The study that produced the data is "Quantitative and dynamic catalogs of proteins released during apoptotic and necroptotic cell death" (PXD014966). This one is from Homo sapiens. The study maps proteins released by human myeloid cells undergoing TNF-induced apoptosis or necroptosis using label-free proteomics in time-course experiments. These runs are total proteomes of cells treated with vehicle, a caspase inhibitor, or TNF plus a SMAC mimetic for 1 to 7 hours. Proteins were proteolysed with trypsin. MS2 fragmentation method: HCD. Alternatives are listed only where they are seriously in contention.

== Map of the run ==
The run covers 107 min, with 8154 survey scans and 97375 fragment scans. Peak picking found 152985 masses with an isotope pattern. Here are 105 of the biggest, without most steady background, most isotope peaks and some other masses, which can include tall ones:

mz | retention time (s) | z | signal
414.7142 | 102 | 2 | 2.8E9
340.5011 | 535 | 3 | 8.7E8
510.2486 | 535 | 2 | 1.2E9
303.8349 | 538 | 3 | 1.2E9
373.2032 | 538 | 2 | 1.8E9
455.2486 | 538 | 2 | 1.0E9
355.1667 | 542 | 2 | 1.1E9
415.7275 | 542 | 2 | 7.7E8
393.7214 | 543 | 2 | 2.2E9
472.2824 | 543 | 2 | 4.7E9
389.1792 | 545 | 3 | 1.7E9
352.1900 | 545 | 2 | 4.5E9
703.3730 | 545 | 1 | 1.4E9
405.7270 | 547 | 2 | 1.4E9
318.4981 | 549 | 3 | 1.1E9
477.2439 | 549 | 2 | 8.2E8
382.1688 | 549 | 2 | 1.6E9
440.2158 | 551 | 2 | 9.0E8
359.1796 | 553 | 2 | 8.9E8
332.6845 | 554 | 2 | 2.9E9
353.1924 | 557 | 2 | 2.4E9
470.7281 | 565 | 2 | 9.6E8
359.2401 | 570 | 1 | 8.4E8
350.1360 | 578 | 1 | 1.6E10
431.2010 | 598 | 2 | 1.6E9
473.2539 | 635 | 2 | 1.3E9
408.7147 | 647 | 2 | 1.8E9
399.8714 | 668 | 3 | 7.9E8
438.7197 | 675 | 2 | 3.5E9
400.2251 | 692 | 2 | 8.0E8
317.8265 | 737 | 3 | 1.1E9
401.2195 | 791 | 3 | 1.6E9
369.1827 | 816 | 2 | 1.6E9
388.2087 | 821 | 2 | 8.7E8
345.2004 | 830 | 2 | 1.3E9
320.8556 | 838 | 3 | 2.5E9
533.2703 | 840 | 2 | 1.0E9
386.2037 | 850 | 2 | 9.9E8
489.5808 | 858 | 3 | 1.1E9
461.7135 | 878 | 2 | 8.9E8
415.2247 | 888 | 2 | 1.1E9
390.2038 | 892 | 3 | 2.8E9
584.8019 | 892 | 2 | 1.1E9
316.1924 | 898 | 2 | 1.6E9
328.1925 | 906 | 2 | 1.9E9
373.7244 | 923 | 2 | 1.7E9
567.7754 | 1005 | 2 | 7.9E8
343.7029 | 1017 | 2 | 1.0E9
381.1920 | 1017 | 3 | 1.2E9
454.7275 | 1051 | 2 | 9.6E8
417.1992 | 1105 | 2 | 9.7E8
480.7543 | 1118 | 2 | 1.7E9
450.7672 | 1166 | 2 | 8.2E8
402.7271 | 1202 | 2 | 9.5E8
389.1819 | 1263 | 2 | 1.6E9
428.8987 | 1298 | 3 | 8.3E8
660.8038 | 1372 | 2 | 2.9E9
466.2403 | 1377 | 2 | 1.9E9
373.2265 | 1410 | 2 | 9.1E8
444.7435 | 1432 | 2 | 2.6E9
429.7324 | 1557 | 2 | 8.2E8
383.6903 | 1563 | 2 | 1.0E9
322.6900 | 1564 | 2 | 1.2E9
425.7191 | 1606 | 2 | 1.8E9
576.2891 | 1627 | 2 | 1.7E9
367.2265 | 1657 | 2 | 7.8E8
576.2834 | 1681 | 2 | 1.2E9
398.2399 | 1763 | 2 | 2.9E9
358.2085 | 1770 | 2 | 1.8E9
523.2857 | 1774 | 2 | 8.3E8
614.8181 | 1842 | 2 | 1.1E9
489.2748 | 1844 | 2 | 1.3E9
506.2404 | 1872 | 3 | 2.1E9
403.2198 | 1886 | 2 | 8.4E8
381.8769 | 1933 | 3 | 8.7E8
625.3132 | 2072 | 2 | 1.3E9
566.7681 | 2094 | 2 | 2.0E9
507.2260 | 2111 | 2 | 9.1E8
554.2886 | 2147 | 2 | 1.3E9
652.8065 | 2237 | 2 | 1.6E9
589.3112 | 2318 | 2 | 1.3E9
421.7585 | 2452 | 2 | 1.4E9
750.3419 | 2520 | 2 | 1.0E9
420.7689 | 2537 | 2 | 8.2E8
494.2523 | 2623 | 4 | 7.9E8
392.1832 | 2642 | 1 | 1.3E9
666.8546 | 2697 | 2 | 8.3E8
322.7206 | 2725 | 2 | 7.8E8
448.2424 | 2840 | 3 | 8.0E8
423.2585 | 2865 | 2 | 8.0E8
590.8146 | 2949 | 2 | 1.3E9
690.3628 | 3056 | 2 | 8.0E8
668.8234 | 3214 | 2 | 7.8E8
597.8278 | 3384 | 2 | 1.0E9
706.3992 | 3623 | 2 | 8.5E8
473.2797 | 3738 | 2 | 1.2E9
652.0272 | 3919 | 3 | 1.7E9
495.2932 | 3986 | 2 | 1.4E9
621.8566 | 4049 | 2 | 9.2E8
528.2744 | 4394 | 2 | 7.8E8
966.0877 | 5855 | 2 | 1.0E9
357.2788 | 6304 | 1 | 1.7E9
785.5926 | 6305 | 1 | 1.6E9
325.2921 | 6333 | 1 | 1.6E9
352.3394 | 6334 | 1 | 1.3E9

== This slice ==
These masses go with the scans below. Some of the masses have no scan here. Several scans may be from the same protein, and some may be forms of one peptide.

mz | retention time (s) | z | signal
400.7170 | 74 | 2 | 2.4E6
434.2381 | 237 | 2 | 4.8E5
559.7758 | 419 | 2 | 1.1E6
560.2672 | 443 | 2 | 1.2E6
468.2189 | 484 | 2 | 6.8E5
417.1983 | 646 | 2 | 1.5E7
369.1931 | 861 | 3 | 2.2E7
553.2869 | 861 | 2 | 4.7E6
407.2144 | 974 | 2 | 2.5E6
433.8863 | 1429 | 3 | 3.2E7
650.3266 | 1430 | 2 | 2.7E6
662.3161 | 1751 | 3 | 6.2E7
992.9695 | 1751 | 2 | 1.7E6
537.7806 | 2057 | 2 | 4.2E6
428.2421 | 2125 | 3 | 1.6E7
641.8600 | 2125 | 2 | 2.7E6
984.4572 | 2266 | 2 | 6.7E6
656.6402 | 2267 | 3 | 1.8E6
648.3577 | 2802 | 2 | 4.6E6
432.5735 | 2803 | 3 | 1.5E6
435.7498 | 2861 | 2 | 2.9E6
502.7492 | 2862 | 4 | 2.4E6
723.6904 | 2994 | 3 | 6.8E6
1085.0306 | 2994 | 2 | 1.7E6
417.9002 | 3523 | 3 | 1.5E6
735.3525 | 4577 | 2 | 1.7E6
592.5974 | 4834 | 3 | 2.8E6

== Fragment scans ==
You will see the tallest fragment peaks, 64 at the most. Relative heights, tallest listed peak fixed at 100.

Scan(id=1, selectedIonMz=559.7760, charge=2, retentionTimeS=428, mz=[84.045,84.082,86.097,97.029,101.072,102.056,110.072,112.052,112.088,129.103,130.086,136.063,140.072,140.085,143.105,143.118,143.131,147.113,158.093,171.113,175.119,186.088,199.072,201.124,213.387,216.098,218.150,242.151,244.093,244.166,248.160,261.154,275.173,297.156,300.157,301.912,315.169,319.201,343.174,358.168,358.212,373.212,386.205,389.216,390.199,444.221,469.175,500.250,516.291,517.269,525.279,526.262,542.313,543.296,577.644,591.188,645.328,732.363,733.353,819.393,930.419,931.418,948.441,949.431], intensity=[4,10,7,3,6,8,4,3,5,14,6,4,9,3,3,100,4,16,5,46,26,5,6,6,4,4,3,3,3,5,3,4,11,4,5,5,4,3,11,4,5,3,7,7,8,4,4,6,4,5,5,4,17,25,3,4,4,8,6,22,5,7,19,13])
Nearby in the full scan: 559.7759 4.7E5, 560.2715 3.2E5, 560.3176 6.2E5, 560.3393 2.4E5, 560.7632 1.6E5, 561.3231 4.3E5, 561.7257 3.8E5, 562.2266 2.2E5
Possible sequences:
1. AVESSQQNGAK	99%
Source protein: CapZ-interacting protein (RCSD1, Q6JBY9)
Identified fragments: 143.12 a2 | 171.11 b2 | 819.39 y8 | 948.44 y9 | 147.11 y1 | 129.10 y1-H2O | 275.17 y3 | 84.08 immonium K-NH3 | 732.36 y7 | 102.06 immonium E | 389.22 y4 | 931.42 y9-NH3 | 130.09 y1-NH3 | 500.25 y5-NH3 | 201.12 y2-NH3 | 101.07 immonium Q | 517.27 y5 | 300.16 b3 | 930.42 y9-H2O | 84.05 immonium E-H2O | 216.10 internal SQ | 358.17 y7-NH3++ | 645.33 y6 | 218.15 y2

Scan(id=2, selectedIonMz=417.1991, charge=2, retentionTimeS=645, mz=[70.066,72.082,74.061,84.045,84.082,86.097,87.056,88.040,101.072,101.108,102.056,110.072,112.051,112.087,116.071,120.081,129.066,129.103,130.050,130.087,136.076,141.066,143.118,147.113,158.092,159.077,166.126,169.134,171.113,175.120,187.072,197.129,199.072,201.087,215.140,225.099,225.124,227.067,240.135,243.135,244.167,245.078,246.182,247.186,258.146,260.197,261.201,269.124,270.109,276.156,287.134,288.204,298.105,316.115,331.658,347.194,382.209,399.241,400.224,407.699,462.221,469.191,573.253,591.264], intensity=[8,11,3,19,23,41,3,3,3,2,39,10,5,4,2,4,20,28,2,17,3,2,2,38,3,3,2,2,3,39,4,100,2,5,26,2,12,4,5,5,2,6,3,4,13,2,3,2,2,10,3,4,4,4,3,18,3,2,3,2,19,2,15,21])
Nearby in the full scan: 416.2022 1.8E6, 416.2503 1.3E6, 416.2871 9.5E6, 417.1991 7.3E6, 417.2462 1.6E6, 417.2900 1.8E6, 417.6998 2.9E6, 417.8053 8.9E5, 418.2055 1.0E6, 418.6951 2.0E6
Possible sequences:
1. ELEDAEK	60%
2. EIEDAEK	30%
The sequence fits with Ile and with Leu.
Source protein: 26S proteasome non-ATPase regulatory subunit 6 (PSMD6, Q15008) (or a close relative)
Identified fragments, assuming the first: 86.10 immonium L/I | 102.06 a1 | 147.11 y1 | 129.10 y1-H2O | 215.14 a2 | 84.08 immonium K-NH3 | 591.26 y5 | 84.05 immonium E-H2O | 462.22 y4 | 347.19 y3 | 130.09 y1-NH3 | 573.25 y5-H2O | 258.15 y2-H2O | 225.12 b2-H2O | 276.16 y2 | 245.08 internal ED | 243.14 b2 | 201.09 internal AE | 316.12 internal EDA | 187.07 internal DA | 298.11 internal EDA-H2O | 227.07 internal ED-H2O | 88.04 immonium D | 159.08 internal DA-CO | 287.13 y5-H2O++ | 101.11 immonium K | 469.19 b4-H2O

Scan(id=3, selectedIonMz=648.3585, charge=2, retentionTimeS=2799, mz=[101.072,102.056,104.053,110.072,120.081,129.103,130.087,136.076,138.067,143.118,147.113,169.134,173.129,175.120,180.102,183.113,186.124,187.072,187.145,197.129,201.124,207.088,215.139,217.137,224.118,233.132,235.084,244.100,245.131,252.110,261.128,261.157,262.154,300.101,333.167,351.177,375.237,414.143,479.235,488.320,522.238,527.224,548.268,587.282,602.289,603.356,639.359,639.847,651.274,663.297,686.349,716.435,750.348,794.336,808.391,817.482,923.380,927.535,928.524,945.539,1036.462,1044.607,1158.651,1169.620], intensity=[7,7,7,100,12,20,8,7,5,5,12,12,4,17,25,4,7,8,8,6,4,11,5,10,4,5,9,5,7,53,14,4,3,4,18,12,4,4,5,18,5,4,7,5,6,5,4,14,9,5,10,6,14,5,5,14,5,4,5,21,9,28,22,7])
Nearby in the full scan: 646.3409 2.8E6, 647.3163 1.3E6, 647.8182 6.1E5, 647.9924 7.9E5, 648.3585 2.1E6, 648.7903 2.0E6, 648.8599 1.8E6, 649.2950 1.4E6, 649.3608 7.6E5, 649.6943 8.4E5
Possible sequences:
1. HNVQTLDIISR	99%
Source protein: Amidophosphoribosyltransferase (PPAT, Q06203)
Identified fragments: 110.07 immonium H | 252.11 b2 | 1044.61 y9 | 1158.65 y10 | 945.54 y8 | 488.32 y4 | 333.17 b3-H2O | 175.12 y1 | 639.85 parent-NH3++ | 817.48 y7 | 351.18 b3 | 235.08 b2-NH3 | 187.15 internal TL-CO | 101.07 immonium Q | 716.44 y6 | 197.13 internal TL-H2O | 479.24 b4 | 808.39 b7 | 215.14 internal TL | 201.12 internal IS | 639.36 parent-H2O++ | 173.13 internal IS-CO | 375.24 y3 | 183.11 internal IS-H2O | 927.54 y8-H2O | 224.12 a2 | 262.15 y2
Likely interfering peptide: LM[+15.9949]IEMDGTENK (2+), giving 147.11 y1 | 261.13 b2 | 261.16 y2 | 548.27 y5 | 663.30 y6 | 794.34 y7 | 923.38 y8 | 1036.46 y9

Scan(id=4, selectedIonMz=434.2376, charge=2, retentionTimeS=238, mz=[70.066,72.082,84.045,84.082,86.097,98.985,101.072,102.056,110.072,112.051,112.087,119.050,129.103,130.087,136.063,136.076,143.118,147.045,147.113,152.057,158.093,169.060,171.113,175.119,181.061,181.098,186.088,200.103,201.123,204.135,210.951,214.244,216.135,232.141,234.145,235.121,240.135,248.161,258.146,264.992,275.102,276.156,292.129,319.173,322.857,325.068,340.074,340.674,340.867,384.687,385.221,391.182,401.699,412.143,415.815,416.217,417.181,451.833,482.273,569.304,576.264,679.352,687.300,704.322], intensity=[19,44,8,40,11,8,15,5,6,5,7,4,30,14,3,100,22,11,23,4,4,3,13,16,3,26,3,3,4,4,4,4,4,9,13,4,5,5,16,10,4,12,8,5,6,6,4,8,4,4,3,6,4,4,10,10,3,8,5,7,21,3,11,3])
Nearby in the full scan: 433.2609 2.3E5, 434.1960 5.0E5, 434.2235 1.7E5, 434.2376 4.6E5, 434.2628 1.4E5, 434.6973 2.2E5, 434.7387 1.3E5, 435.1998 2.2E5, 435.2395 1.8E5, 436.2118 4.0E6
Possible sequences:
1. VAQSPHTK	99%
Source protein: Rac GTPase-activating protein 1 (RACGAP1, Q9H0H5)
Identified fragments: 72.08 immonium V | 84.08 immonium K-NH3 | 129.10 y1-H2O | 147.11 y1 | 143.12 a2 | 70.07 immonium P | 101.07 immonium Q | 130.09 y1-NH3 | 171.11 b2 | 340.67 y6-NH3++ | 84.05 immonium Q-NH3 | 569.30 y5 | 110.07 immonium H | 482.27 y4 | 248.16 y2 | 385.22 y3 | 679.35 y6-H2O

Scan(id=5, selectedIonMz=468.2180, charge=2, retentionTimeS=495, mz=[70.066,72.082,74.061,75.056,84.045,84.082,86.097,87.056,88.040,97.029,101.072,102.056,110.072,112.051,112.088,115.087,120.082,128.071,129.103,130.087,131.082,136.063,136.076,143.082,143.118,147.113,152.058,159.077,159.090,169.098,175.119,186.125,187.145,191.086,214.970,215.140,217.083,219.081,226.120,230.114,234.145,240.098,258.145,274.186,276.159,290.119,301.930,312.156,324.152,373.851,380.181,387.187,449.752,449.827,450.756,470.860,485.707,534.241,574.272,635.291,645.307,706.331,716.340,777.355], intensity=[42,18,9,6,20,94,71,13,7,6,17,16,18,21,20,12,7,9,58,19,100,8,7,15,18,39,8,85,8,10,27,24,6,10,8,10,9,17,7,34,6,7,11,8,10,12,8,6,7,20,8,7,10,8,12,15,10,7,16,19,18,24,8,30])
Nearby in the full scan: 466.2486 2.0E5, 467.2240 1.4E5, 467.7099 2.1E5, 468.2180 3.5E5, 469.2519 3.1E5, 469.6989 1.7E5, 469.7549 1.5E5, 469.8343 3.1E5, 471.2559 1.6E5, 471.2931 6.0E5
Possible sequences:
1. SAAATEEEK	99%
Source protein: ATP-dependent RNA helicase DHX29 (DHX29, Q7Z478)
Identified fragments: 131.08 a2 | 84.08 immonium K-NH3 | 159.08 b2 | 129.10 y1-H2O | 147.11 y1 | 230.11 b3 | 777.36 y7 | 706.33 y6 | 84.05 immonium E-H2O | 130.09 y1-NH3 | 635.29 y5 | 102.06 immonium E | 258.15 y2-H2O | 276.16 y2 | 74.06 immonium T | 380.18 y7-H2O++ | 534.24 y4 | 387.19 y3-H2O

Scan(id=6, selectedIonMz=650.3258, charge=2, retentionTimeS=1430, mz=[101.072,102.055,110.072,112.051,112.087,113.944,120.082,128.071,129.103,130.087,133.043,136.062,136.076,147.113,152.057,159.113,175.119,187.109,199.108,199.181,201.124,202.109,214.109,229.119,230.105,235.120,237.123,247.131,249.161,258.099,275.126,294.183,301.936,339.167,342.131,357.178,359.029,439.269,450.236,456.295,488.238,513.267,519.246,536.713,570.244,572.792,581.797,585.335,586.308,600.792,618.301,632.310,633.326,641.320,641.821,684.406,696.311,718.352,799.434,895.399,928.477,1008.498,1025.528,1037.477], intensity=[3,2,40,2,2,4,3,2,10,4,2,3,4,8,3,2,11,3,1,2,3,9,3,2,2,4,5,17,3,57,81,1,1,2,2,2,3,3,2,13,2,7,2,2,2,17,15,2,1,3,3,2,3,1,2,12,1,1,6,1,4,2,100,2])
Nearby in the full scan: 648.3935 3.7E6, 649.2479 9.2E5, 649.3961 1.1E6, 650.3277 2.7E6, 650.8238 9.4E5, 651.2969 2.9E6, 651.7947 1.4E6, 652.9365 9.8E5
Possible sequences:
1. HHPEDVEPALR	99%
Source protein: Aldo-keto reductase family 1 member A1 (AKR1A1, P14550)
Identified fragments: 1025.53 y9 | 275.13 b2 | 110.07 immonium H | 572.79 y10-H2O++ | 247.13 a2 | 581.80 y10++ | 456.30 y4 | 684.41 y6 | 175.12 y1 | 513.27 y9++ | 799.43 y7 | 928.48 y8 | 235.12 internal HP | 201.12 internal VE-CO | 439.27 y4-NH3 | 102.06 immonium E | 1008.50 y9-NH3 | 641.82 parent-H2O++ isotope | 229.12 internal VE | 342.13 internal PED | 585.34 y5 | 570.24 internal PEDVE | 112.09 immonium R-NH3 | 641.32 parent-H2O++

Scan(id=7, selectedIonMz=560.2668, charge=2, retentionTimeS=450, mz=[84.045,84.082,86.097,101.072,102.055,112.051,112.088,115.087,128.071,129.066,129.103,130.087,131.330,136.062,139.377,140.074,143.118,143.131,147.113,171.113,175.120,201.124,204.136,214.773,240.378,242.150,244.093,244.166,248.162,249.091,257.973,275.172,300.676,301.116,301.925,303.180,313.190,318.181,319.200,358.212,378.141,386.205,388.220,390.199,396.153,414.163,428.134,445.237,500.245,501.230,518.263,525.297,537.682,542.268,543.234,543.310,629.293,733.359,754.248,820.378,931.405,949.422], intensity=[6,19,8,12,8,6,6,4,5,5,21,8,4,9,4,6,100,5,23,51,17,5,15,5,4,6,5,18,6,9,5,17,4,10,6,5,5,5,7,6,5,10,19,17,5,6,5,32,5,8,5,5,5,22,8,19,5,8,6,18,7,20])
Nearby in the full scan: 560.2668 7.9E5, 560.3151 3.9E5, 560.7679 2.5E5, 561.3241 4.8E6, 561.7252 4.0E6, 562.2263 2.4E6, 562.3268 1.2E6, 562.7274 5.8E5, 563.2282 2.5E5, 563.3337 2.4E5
Against scan 1, the neutral mass is about 0.98 Da heavier. Shared peaks include that scan's b2, y1 and y3. Shifted by that mass: scan 1's y4 to 390.20, y5 to 518.26, y7 to 733.36, y8 to 820.38, y9 to 949.42.
Possible sequences:
1. AVESSQQN[+0.9840]GAK	99%
Source protein: CapZ-interacting protein (RCSD1, Q6JBY9)
Identified fragments: 143.12 a2 | 171.11 b2 | 147.11 y1 | 129.10 y1-H2O | 949.42 y9 | 84.08 immonium K-NH3 | 820.38 y8 | 390.20 y4 | 275.17 y3 | 101.07 immonium Q | 301.12 internal QN[+0.9840]G | 130.09 y1-NH3 | 733.36 y7 | 102.06 immonium E | 501.23 y5-NH3 | 931.41 y9-H2O | 84.05 immonium E-H2O | 244.09 internal QN[+0.9840] | 629.29 y6-NH3 | 518.26 y5 | 201.12 y2-NH3 | 129.07 internal GA

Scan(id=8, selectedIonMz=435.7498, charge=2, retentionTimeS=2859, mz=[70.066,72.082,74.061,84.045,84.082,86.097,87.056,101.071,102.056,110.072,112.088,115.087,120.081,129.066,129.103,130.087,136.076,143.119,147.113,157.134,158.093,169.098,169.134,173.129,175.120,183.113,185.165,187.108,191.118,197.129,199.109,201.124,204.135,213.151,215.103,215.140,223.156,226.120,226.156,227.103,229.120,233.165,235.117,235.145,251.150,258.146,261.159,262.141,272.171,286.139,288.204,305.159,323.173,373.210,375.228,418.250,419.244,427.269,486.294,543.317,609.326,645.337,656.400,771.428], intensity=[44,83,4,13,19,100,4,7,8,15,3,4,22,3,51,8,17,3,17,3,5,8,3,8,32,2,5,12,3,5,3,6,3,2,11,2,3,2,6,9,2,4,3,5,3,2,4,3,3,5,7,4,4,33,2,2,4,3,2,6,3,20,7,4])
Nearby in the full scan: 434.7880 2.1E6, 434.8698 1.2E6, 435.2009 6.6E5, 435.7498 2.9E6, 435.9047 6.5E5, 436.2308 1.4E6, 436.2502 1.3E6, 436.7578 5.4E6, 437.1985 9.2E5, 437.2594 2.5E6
Possible sequences:
1. VDLGLPEK	99%
Source protein: Lysine-rich nucleolar protein 1 (KNOP1, Q1ED39)
Identified fragments: 86.10 immonium L/I | 72.08 immonium V | 129.10 y1-H2O | 70.07 immonium P | 373.21 y3 | 84.08 immonium K-NH3 | 147.11 y1 | 84.05 immonium E-H2O | 187.11 a2 | 215.10 b2 | 227.10 internal PE | 102.06 immonium E | 130.09 y1-NH3 | 656.40 y6 | 543.32 y5 | 201.12 internal DL-CO | 286.14 internal DLG | 771.43 y7 | 199.11 internal PE-CO | 258.15 y2-H2O | 229.12 internal DL | 486.29 y4

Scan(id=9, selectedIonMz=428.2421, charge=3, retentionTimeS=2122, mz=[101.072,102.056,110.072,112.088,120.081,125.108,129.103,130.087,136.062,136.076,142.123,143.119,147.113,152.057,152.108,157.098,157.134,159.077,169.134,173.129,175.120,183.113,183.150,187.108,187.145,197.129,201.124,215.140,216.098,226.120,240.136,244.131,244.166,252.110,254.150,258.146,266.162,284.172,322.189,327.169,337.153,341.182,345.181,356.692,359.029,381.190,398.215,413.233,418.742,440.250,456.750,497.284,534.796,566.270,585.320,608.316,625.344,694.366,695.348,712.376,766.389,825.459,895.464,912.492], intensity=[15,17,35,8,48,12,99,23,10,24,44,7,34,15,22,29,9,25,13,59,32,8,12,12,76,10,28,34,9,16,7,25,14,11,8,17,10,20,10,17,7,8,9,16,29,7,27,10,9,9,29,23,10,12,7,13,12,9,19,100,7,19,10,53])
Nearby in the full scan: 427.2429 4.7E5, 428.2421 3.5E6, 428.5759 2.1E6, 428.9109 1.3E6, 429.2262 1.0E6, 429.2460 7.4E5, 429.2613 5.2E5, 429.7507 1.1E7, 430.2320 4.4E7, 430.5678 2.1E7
Possible sequences:
1. LTGVSISQVNHK	99%
Source protein: Flotillin-1 (FLOT1, O75955)
Identified fragments: 712.38 y6 | 129.10 y1-H2O | 187.15 a2 | 173.13 internal SI-CO | 912.49 y8 | 110.07 immonium H | 147.11 y1 | 215.14 b2 | 456.75 y8++ | 157.10 internal GV | 201.12 internal SI | 398.22 y3 | 159.08 internal TG | 244.13 internal GVS | 497.28 y4 | 130.09 y1-NH3 | 284.17 y2 | 825.46 y7 | 695.35 y6-NH3 | 258.15 internal TGV | 226.12 internal GVS-H2O | 356.69 y6++ | 101.07 immonium Q | 244.17 a3 | 608.32 y5-NH3 | 625.34 y5 | 187.11 internal VS | 252.11 internal NH | 266.16 y2-H2O | 534.80 y10++ | 413.23 y7++ | 197.13 b2-H2O | 895.46 y8-NH3 | 694.37 y6-H2O | 440.25 b5-H2O | 216.10 internal SQ | 183.11 internal SI-H2O | 254.15 b3-H2O | 381.19 y3-NH3 | 585.32 y11++ | 240.14 internal TGV-H2O

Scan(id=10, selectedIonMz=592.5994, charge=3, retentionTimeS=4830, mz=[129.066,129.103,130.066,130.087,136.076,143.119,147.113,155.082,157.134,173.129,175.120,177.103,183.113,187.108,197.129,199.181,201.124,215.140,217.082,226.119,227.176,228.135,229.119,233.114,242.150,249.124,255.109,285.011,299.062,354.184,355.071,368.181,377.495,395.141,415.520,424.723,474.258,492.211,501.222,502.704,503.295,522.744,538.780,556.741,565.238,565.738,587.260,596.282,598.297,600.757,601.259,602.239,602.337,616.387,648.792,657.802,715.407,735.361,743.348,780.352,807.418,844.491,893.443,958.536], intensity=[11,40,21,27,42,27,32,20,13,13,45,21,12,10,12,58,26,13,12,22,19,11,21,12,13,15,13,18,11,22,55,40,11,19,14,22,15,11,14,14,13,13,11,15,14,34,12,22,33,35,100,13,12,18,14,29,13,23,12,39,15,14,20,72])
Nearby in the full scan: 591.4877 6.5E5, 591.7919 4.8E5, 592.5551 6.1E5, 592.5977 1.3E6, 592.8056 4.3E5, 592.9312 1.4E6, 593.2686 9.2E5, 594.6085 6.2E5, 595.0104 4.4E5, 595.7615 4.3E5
Possible sequences:
1. DRPSAAHIVEALETDV, carrying an iron(III) ion in place of three protons (+52.911 Da) at an undetermined site	40%
Source protein: Lymphokine-activated killer T-cell-originated protein kinase (PBK, Q96KB5), if the peptide is right
Identified fragments: 368.18 b7++ | 600.76 b11++ | 598.30 b6 | 735.36 b7 | 424.72 b8++ | 474.26 b9++ | 565.24 b10++ | 255.11 b2-NH3 | 233.11 y2

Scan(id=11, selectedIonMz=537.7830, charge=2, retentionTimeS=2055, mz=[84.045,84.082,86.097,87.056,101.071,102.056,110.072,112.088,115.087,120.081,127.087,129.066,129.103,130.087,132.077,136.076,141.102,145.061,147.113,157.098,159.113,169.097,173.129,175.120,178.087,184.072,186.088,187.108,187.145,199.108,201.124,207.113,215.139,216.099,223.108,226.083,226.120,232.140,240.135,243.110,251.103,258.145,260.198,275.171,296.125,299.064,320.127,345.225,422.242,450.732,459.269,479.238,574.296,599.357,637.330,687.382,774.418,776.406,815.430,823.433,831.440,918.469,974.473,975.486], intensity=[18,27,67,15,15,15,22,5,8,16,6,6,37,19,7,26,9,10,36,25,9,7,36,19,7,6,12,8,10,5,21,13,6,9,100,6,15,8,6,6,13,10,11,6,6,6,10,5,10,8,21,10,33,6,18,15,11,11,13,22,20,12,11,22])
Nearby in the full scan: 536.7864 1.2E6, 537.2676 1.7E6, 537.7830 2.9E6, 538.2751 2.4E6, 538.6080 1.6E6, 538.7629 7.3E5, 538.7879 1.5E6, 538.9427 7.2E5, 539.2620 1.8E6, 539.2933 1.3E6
Possible sequences:
1. VGSGSLDNLGR	99%
Source protein: Liprin-alpha-1 (PPFIA1, Q13136)
Identified fragments: 86.10 immonium L/I | 129.10 a2 | 574.30 y5 | 157.10 b2 | 975.49 y10 | 459.27 y4 | 831.44 y8 | 175.12 y1 | 687.38 y6 | 226.12 b3-H2O | 87.06 immonium N | 918.47 y9 | 774.42 y7 | 258.15 internal GSL | 479.24 y10-H2O++ | 232.14 y2 | 450.73 y9-H2O++ | 240.14 internal GSL-H2O | 112.09 immonium R-NH3 | 345.23 y3

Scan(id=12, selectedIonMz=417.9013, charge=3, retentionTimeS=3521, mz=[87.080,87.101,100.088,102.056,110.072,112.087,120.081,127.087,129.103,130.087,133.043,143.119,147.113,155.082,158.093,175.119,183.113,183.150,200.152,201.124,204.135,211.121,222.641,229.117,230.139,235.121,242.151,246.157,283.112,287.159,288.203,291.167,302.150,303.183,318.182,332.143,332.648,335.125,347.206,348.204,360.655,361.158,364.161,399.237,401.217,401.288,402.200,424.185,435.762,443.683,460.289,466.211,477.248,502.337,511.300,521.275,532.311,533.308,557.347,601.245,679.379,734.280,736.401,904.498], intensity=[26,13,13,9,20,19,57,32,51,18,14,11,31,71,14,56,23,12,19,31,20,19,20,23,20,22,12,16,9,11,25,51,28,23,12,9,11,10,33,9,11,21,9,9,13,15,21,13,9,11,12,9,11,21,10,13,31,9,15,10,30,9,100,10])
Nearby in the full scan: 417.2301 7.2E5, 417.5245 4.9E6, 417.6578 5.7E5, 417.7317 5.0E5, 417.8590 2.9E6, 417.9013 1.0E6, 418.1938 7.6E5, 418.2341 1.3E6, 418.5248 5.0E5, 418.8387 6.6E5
Possible sequences:
1. LPHELC[+57.0215]TLIR	99%
Source protein: Mitochondrial-processing peptidase subunit alpha (PMPCA, Q10713)
Identified fragments: 175.12 y1 | 288.20 y2 | 502.34 y4 | 110.07 immonium H | 112.09 immonium R-NH3 | 401.29 y3 | 133.04 immonium C(cam) | 158.09 y1-NH3 | 521.28 y8++ | 183.15 a2 | 477.25 b4 | 904.50 y7 | 102.06 immonium E | 348.20 b3

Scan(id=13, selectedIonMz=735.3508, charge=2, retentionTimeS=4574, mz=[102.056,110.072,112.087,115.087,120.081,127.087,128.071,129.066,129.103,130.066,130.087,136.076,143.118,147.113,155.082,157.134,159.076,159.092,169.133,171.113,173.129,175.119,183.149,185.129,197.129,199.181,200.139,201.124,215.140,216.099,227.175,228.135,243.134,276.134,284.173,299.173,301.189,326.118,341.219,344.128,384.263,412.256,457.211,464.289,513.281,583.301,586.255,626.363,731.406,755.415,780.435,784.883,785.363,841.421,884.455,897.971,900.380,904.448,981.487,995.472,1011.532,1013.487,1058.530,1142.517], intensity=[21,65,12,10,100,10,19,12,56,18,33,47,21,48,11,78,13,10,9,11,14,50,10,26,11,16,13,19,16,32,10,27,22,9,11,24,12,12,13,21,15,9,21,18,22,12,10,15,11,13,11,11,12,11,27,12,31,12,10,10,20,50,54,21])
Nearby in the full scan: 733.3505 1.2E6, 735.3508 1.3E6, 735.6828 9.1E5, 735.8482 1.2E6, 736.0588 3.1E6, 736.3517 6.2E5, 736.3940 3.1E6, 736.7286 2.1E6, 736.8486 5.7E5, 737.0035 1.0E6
Possible sequences:
1. C[+39.9949]SLLEEELGATHK	70%
Source protein: Liprin-alpha-1 (PPFIA1, Q13136), if the peptide is right
Identified fragments: 110.07 immonium H | 129.10 y1-H2O | 1013.49 y9 | 147.11 y1 | 130.09 y1-NH3 | 884.46 y8 | 513.28 y5 | 457.21 b4 | 344.13 b3 | 102.06 immonium E | 626.36 y6 | 755.42 y7 | 326.12 b3-H2O | 284.17 y2 | 995.47 y9-H2O | 586.26 b5

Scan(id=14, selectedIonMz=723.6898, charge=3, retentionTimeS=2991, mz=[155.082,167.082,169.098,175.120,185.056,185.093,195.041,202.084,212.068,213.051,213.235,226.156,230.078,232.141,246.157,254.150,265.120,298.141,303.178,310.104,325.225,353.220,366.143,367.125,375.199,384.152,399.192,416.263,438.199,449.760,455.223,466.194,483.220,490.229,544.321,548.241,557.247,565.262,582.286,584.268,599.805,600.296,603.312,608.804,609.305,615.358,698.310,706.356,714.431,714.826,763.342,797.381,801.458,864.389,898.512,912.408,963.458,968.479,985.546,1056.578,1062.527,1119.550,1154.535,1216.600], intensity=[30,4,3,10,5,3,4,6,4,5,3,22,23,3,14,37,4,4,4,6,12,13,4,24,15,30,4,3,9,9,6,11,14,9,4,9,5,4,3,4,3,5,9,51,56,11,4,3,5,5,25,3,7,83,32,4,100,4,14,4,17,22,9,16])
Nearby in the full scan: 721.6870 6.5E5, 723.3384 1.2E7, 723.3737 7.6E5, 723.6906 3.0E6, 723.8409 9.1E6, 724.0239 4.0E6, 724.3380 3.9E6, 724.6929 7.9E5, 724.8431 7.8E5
Possible sequences:
1. PAETNANVDNSASPSVAQLAGR	99%
Source protein: CapZ-interacting protein (RCSD1, Q6JBY9)
Identified fragments: 898.51 y9 | 985.55 y10 | 615.36 y6 | 175.12 y1 | 449.76 y9++ | 801.46 y8 | 714.43 y7 | 584.27 b6 | 544.32 y5 | 1056.58 y11 | 912.41 b9 | 399.19 b4 | 698.31 b7 | 303.18 y3 | 298.14 b3 | 797.38 b8 | 169.10 b2 | 232.14 y2 | 416.26 y4

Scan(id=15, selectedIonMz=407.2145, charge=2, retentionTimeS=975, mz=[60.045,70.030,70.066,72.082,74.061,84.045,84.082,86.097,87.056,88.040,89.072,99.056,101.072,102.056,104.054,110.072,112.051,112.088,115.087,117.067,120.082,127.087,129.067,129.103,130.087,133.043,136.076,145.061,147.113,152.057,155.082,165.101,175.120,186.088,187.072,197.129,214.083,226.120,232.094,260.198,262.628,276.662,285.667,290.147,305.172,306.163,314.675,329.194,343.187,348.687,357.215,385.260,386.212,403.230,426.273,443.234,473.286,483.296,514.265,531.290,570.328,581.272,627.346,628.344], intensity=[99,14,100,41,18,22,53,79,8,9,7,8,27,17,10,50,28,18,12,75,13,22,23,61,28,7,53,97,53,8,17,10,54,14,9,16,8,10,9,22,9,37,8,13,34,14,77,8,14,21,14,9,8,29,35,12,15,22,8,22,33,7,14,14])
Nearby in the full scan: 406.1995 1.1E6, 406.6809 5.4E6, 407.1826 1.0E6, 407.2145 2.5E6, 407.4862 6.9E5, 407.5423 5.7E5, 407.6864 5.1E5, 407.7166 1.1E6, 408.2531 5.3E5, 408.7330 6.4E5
Possible sequences:
1. AGGPQLDR	99%
Source protein: Mitotic deacetylase-associated SANT domain protein (MIDEAS, Q6PJG2)
Identified fragments: 70.07 immonium P | 86.10 immonium L/I | 314.68 y5++ | 175.12 y1 | 403.23 y3 | 101.07 a2 | 129.07 b2 | 84.05 immonium Q-NH3 | 531.29 y4 | 112.09 immonium R-NH3 | 343.19 y6++ | 628.34 y5 | 306.16 y5-NH3++ | 186.09 b3 | 290.15 y2 | 88.04 immonium D | 514.27 y4-NH3

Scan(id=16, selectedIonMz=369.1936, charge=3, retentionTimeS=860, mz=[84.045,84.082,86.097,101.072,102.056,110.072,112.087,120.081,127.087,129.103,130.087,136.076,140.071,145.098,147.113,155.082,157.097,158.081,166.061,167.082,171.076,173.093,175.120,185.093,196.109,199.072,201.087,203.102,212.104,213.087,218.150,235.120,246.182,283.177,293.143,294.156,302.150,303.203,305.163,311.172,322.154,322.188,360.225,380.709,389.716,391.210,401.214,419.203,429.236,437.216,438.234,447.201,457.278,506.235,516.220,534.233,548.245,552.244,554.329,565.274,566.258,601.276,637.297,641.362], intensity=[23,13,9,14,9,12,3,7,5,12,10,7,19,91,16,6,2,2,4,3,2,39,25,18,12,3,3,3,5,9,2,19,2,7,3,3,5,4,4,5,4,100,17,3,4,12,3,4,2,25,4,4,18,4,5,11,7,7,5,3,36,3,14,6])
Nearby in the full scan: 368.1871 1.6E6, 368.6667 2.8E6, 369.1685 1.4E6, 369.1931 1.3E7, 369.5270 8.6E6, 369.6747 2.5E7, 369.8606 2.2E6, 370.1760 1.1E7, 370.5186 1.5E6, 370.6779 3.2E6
Possible sequences:
1. ETPHSPPGGVK	99%
Source protein: CapZ-interacting protein (RCSD1, Q6JBY9)
Identified fragments: 84.05 immonium E-H2O | 457.28 y5 | 360.23 y4 | 147.11 y1 | 84.08 immonium K-NH3 | 110.07 immonium H | 129.10 y1-H2O | 534.23 b5-H2O | 130.09 y1-NH3 | 102.06 a1 | 213.09 b2-H2O | 552.24 b5 | 641.36 y7 | 554.33 y6 | 447.20 b4-H2O | 389.72 y8++ | 303.20 y3 | 380.71 y8-H2O++ | 203.10 a2 | 246.18 y2 | 429.24 y9-H2O++

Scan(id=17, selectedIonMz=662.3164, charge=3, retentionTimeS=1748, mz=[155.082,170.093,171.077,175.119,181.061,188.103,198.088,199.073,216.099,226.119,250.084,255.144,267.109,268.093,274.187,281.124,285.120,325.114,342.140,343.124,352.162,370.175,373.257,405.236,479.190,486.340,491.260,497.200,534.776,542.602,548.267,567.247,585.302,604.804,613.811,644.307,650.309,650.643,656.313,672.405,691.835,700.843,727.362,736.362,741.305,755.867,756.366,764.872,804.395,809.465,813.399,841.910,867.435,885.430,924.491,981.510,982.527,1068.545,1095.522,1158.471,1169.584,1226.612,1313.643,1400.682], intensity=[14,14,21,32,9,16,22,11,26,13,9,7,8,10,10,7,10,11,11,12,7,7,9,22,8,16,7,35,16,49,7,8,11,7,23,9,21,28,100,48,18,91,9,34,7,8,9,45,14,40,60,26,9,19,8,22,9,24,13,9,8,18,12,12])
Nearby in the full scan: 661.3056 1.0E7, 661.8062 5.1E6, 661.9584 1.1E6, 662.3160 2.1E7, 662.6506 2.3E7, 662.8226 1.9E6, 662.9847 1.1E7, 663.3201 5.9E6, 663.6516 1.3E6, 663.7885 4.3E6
Possible sequences:
1. QSSGPGASSGTSGDHGELVVR	99%
Source protein: a variant or close relative of Elongation factor 1-delta (EEF1D, P29692)
Identified fragments: 656.31 parent-H2O+++ | 700.84 y14++ | 813.40 y17++ | 672.41 y6 | 764.87 y16++ | 809.47 y7 | 497.20 b6-NH3 | 736.36 y15++ | 175.12 y1 | 216.10 b2 | 841.91 y18++ | 1068.55 y10 | 613.81 y12++ | 405.24 y7++ | 981.51 y9 | 198.09 b2-H2O | 885.43 y19++ | 691.84 y14-H2O++ | 1226.61 y12 | 486.34 y4 | 188.10 a2 | 534.78 y10++ | 155.08 internal GP | 804.40 y17-H2O++ | 226.12 internal PGA | 1400.68 y14 | 1313.64 y13 | 343.12 b4-NH3 | 199.07 b2-NH3 | 342.14 b4-H2O | 585.30 y11++ | 274.19 y2 | 285.12 b3-H2O | 1158.47 b14-H2O | 373.26 y3 | 756.37 y16-NH3++ | 727.36 y15-H2O++ | 924.49 y8 | 1169.58 y11 | 755.87 y16-H2O++ | 604.80 y12-H2O++ | 491.26 y9++

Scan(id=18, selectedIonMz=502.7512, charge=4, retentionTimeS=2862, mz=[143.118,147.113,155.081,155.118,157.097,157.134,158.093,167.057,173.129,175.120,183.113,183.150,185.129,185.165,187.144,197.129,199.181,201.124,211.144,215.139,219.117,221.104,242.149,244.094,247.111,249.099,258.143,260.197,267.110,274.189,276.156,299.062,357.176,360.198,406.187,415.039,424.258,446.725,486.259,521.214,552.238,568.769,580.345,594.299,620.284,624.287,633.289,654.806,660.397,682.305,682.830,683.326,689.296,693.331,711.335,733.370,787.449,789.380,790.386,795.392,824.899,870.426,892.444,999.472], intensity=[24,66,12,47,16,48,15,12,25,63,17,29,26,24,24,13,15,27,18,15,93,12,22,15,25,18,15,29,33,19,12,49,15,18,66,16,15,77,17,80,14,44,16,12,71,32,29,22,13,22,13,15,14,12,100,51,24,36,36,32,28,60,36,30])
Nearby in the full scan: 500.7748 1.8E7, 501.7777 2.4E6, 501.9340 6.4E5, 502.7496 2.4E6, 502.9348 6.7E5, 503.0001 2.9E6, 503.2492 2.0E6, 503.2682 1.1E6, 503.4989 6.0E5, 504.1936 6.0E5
Possible sequences:
1. M[+15.9949]VLAGVGVEHEHLVDC[+57.0215]AR	99%
Source protein: Mitochondrial-processing peptidase subunit alpha (PMPCA, Q10713)
Identified fragments: 711.34 y12++ | 219.12 a2 | 521.21 y4 | 620.28 y5 | 406.19 y3 | 175.12 y1 | 870.43 y7 | 733.37 y6 | 157.13 internal LA-CO | 568.77 y9++ | 789.38 y14++ | 267.11 internal EH | 624.29 y10-H2O++ | 999.47 y8 | 633.29 y10++ | 824.90 y15++ | 185.13 internal LA | 247.11 b2 | 242.15 internal LAG | 249.10 internal EH-H2O | 360.20 b3 | 183.11 b2-CH4SO | 157.10 internal GV | 580.35 b7-CH4SO | 158.09 y1-NH3 | 683.33 y11++ isotope | 424.26 b5-CH4SO | 682.83 y11++

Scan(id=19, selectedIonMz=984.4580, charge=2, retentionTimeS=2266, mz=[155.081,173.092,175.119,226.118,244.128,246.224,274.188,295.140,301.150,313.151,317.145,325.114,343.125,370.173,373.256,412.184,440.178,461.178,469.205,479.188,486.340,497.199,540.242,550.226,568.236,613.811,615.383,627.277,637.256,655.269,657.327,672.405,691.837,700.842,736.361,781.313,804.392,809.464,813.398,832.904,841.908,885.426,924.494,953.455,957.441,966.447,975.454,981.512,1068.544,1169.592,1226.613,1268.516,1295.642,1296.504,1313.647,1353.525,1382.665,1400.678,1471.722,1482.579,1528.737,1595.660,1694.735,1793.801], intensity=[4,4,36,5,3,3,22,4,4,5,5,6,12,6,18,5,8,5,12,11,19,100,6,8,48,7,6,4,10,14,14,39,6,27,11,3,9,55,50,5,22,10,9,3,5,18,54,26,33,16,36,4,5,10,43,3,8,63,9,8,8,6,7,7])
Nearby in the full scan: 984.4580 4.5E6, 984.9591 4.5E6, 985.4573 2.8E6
Relative to scan 17, this peptide measures about 17.03 Da lighter. Recurring here: scan 17's y12++, y13, y14, y14++, y15++, y17++, y18++ and y19++.
Possible sequences:
1. [-17.0265]-QSSGPGASSGTSGDHGELVVR	99%
Source protein: a variant or close relative of Elongation factor 1-delta (EEF1D, P29692)
Identified fragments: 497.20 b6 | 1400.68 y14 | 809.46 y7 | 975.45 parent-H2O++ | 813.40 y17++ | 568.24 b7 | 1313.65 y13 | 672.41 y6 | 1226.61 y12 | 175.12 y1 | 1068.54 y10 | 700.84 y14++ | 981.51 y9 | 841.91 y18++ | 274.19 y2 | 486.34 y4 | 373.26 y3 | 1169.59 y11 | 655.27 b8 | 657.33 y13++ | 343.13 b4 | 469.21 a6 | 736.36 y15++ | 479.19 b6-H2O | 1296.50 b15 | 885.43 y19++ | 637.26 b8-H2O | 804.39 y17-H2O++ | 924.49 y8 | 1471.72 y15 | 1482.58 b17 | 1382.67 y14-H2O | 550.23 b7-H2O | 440.18 b5 | 1528.74 y16 | 1793.80 b20 | 1694.74 b19 | 613.81 y12++ | 1595.66 b18 | 540.24 a7 | 325.11 b4-H2O | 615.38 y5 | 691.84 y14-H2O++ | 313.15 internal PGAS | 412.18 a5 | 1295.64 y13-H2O | 832.90 y18-H2O++ | 226.12 internal PGA | 155.08 internal GP | 1268.52 a15 | 627.28 a8 | 781.31 b10-H2O | 1353.53 b16

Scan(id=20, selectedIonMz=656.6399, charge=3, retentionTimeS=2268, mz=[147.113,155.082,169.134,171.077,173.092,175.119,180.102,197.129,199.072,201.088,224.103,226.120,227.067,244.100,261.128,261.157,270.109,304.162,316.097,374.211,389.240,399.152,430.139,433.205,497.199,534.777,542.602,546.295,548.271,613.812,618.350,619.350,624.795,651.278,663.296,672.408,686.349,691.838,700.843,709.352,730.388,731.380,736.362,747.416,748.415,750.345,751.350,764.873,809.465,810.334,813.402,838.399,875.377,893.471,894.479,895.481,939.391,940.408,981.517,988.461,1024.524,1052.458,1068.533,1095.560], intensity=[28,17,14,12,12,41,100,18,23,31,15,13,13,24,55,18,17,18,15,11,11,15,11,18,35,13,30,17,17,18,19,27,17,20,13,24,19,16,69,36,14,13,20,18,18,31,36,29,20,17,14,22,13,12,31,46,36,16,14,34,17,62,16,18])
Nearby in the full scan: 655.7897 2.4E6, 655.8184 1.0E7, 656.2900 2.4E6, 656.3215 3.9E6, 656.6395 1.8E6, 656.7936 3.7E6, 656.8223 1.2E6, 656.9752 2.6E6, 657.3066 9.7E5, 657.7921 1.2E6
Same neutral mass as scan 19, in a different charge state and at about the same time. Shared peaks include scan 19's y1, y6, y7, y9, y12++, y14++, y15++ and y17++.
Possible sequences:
1. [-17.0265]-QSSGPGASSGTSGDHGELVVR	99%
Source protein: a variant or close relative of Elongation factor 1-delta (EEF1D, P29692)
Identified fragments: 700.84 y14++ | 175.12 y1 | 497.20 b6 | 764.87 y16++ | 672.41 y6 | 199.07 b2 | 809.47 y7 | 736.36 y15++ | 613.81 y12++ | 691.84 y14-H2O++ | 981.52 y9 | 813.40 y17++ | 534.78 y10++ | 226.12 internal PGA | 171.08 a2
Likely interfering peptide: LM[+15.9949]IEM[+15.9949]DGTENK (2+), giving 147.11 y1 | 261.13 b2 | 261.16 y2 | 374.21 b3 | 548.27 y5 | 663.30 y6 | 810.33 y7 | 1052.46 y9

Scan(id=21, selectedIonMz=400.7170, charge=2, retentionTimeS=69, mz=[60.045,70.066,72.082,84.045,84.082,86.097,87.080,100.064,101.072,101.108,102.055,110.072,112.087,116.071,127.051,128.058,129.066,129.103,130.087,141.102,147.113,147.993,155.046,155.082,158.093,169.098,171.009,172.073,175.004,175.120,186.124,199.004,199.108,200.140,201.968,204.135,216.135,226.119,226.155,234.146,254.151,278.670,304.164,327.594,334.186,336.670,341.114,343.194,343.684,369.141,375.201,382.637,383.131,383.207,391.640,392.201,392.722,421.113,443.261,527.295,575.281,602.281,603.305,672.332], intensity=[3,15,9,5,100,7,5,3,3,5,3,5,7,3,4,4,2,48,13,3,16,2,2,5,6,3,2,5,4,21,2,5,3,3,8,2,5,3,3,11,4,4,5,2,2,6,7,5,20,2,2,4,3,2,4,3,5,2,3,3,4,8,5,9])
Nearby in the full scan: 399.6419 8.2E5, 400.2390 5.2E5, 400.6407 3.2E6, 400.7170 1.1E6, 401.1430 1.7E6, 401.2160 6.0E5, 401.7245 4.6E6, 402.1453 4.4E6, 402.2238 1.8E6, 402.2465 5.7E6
Possible sequences:
1. KPAEAER	90%
Source protein: Flotillin-1 (FLOT1, O75955)
Identified fragments: 84.08 immonium K-NH3 | 175.12 y1 | 70.07 immonium P | 672.33 y6 | 112.09 immonium R-NH3 | 336.67 y6++ | 158.09 y1-NH3 | 101.11 a1 | 84.05 immonium E-H2O | 304.16 y2 | 575.28 y5 | 392.20 parent-NH3++ | 102.06 immonium E | 226.16 b2 | 375.20 y3

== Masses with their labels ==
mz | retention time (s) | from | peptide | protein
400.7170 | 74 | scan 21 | KPAEAER | FLOT1
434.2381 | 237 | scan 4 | VAQSPHTK | RACGAP1
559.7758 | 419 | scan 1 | AVESSQQNGAK | RCSD1
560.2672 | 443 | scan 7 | AVESSQQN[+0.9840]GAK | RCSD1
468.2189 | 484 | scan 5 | SAAATEEEK | DHX29
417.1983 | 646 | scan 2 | ELEDAEK (I or L uncertain) | PSMD6 (or a close relative)
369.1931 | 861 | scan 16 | ETPHSPPGGVK | RCSD1
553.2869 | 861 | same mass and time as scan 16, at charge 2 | ETPHSPPGGVK | RCSD1
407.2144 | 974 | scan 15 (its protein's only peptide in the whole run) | AGGPQLDR | MIDEAS (rests on one peptide)
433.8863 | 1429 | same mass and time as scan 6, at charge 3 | HHPEDVEPALR | AKR1A1
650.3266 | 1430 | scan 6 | HHPEDVEPALR | AKR1A1
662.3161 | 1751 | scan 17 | QSSGPGASSGTSGDHGELVVR | a variant or close relative of EEF1D
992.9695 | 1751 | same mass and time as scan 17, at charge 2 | QSSGPGASSGTSGDHGELVVR | a variant or close relative of EEF1D
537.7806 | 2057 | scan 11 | VGSGSLDNLGR | PPFIA1
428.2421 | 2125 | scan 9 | LTGVSISQVNHK | FLOT1
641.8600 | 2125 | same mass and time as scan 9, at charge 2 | LTGVSISQVNHK | FLOT1
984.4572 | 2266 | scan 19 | [-17.0265]-QSSGPGASSGTSGDHGELVVR | a variant or close relative of EEF1D
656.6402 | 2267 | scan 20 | [-17.0265]-QSSGPGASSGTSGDHGELVVR | a variant or close relative of EEF1D
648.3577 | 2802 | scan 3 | HNVQTLDIISR | PPAT
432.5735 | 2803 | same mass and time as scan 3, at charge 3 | HNVQTLDIISR | PPAT
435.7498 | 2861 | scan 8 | VDLGLPEK | KNOP1
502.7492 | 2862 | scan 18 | M[+15.9949]VLAGVGVEHEHLVDC[+57.0215]AR | PMPCA
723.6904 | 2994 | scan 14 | PAETNANVDNSASPSVAQLAGR | RCSD1
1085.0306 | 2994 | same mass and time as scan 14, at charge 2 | PAETNANVDNSASPSVAQLAGR | RCSD1
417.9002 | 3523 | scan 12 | LPHELC[+57.0215]TLIR | PMPCA
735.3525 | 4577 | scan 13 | C[+39.9949]SLLEEELGATHK (uncertain) | PPFIA1, if the peptide is right
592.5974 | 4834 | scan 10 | DRPSAAHIVEALETDV + an iron(III) ion in place of three protons (+52.911 Da) (site open) (only a guess) | PBK, if the peptide is right

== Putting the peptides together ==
- Scans 1, 7, 14 and 16: 3 peptides of CapZ-interacting protein (RCSD1, Q6JBY9). These scans cover residues 5-26, 189-199 and 347-357 of its 416 residues.
- Scans 9 and 21: 2 peptides of Flotillin-1 (FLOT1, O75955). These scans cover residues 285-291 and 411-422 of its 427 residues.
- Scans 12 and 18: 2 peptides of Mitochondrial-processing peptidase subunit alpha (PMPCA, Q10713). These scans cover residues 251-268 and 461-470 of its 525 residues.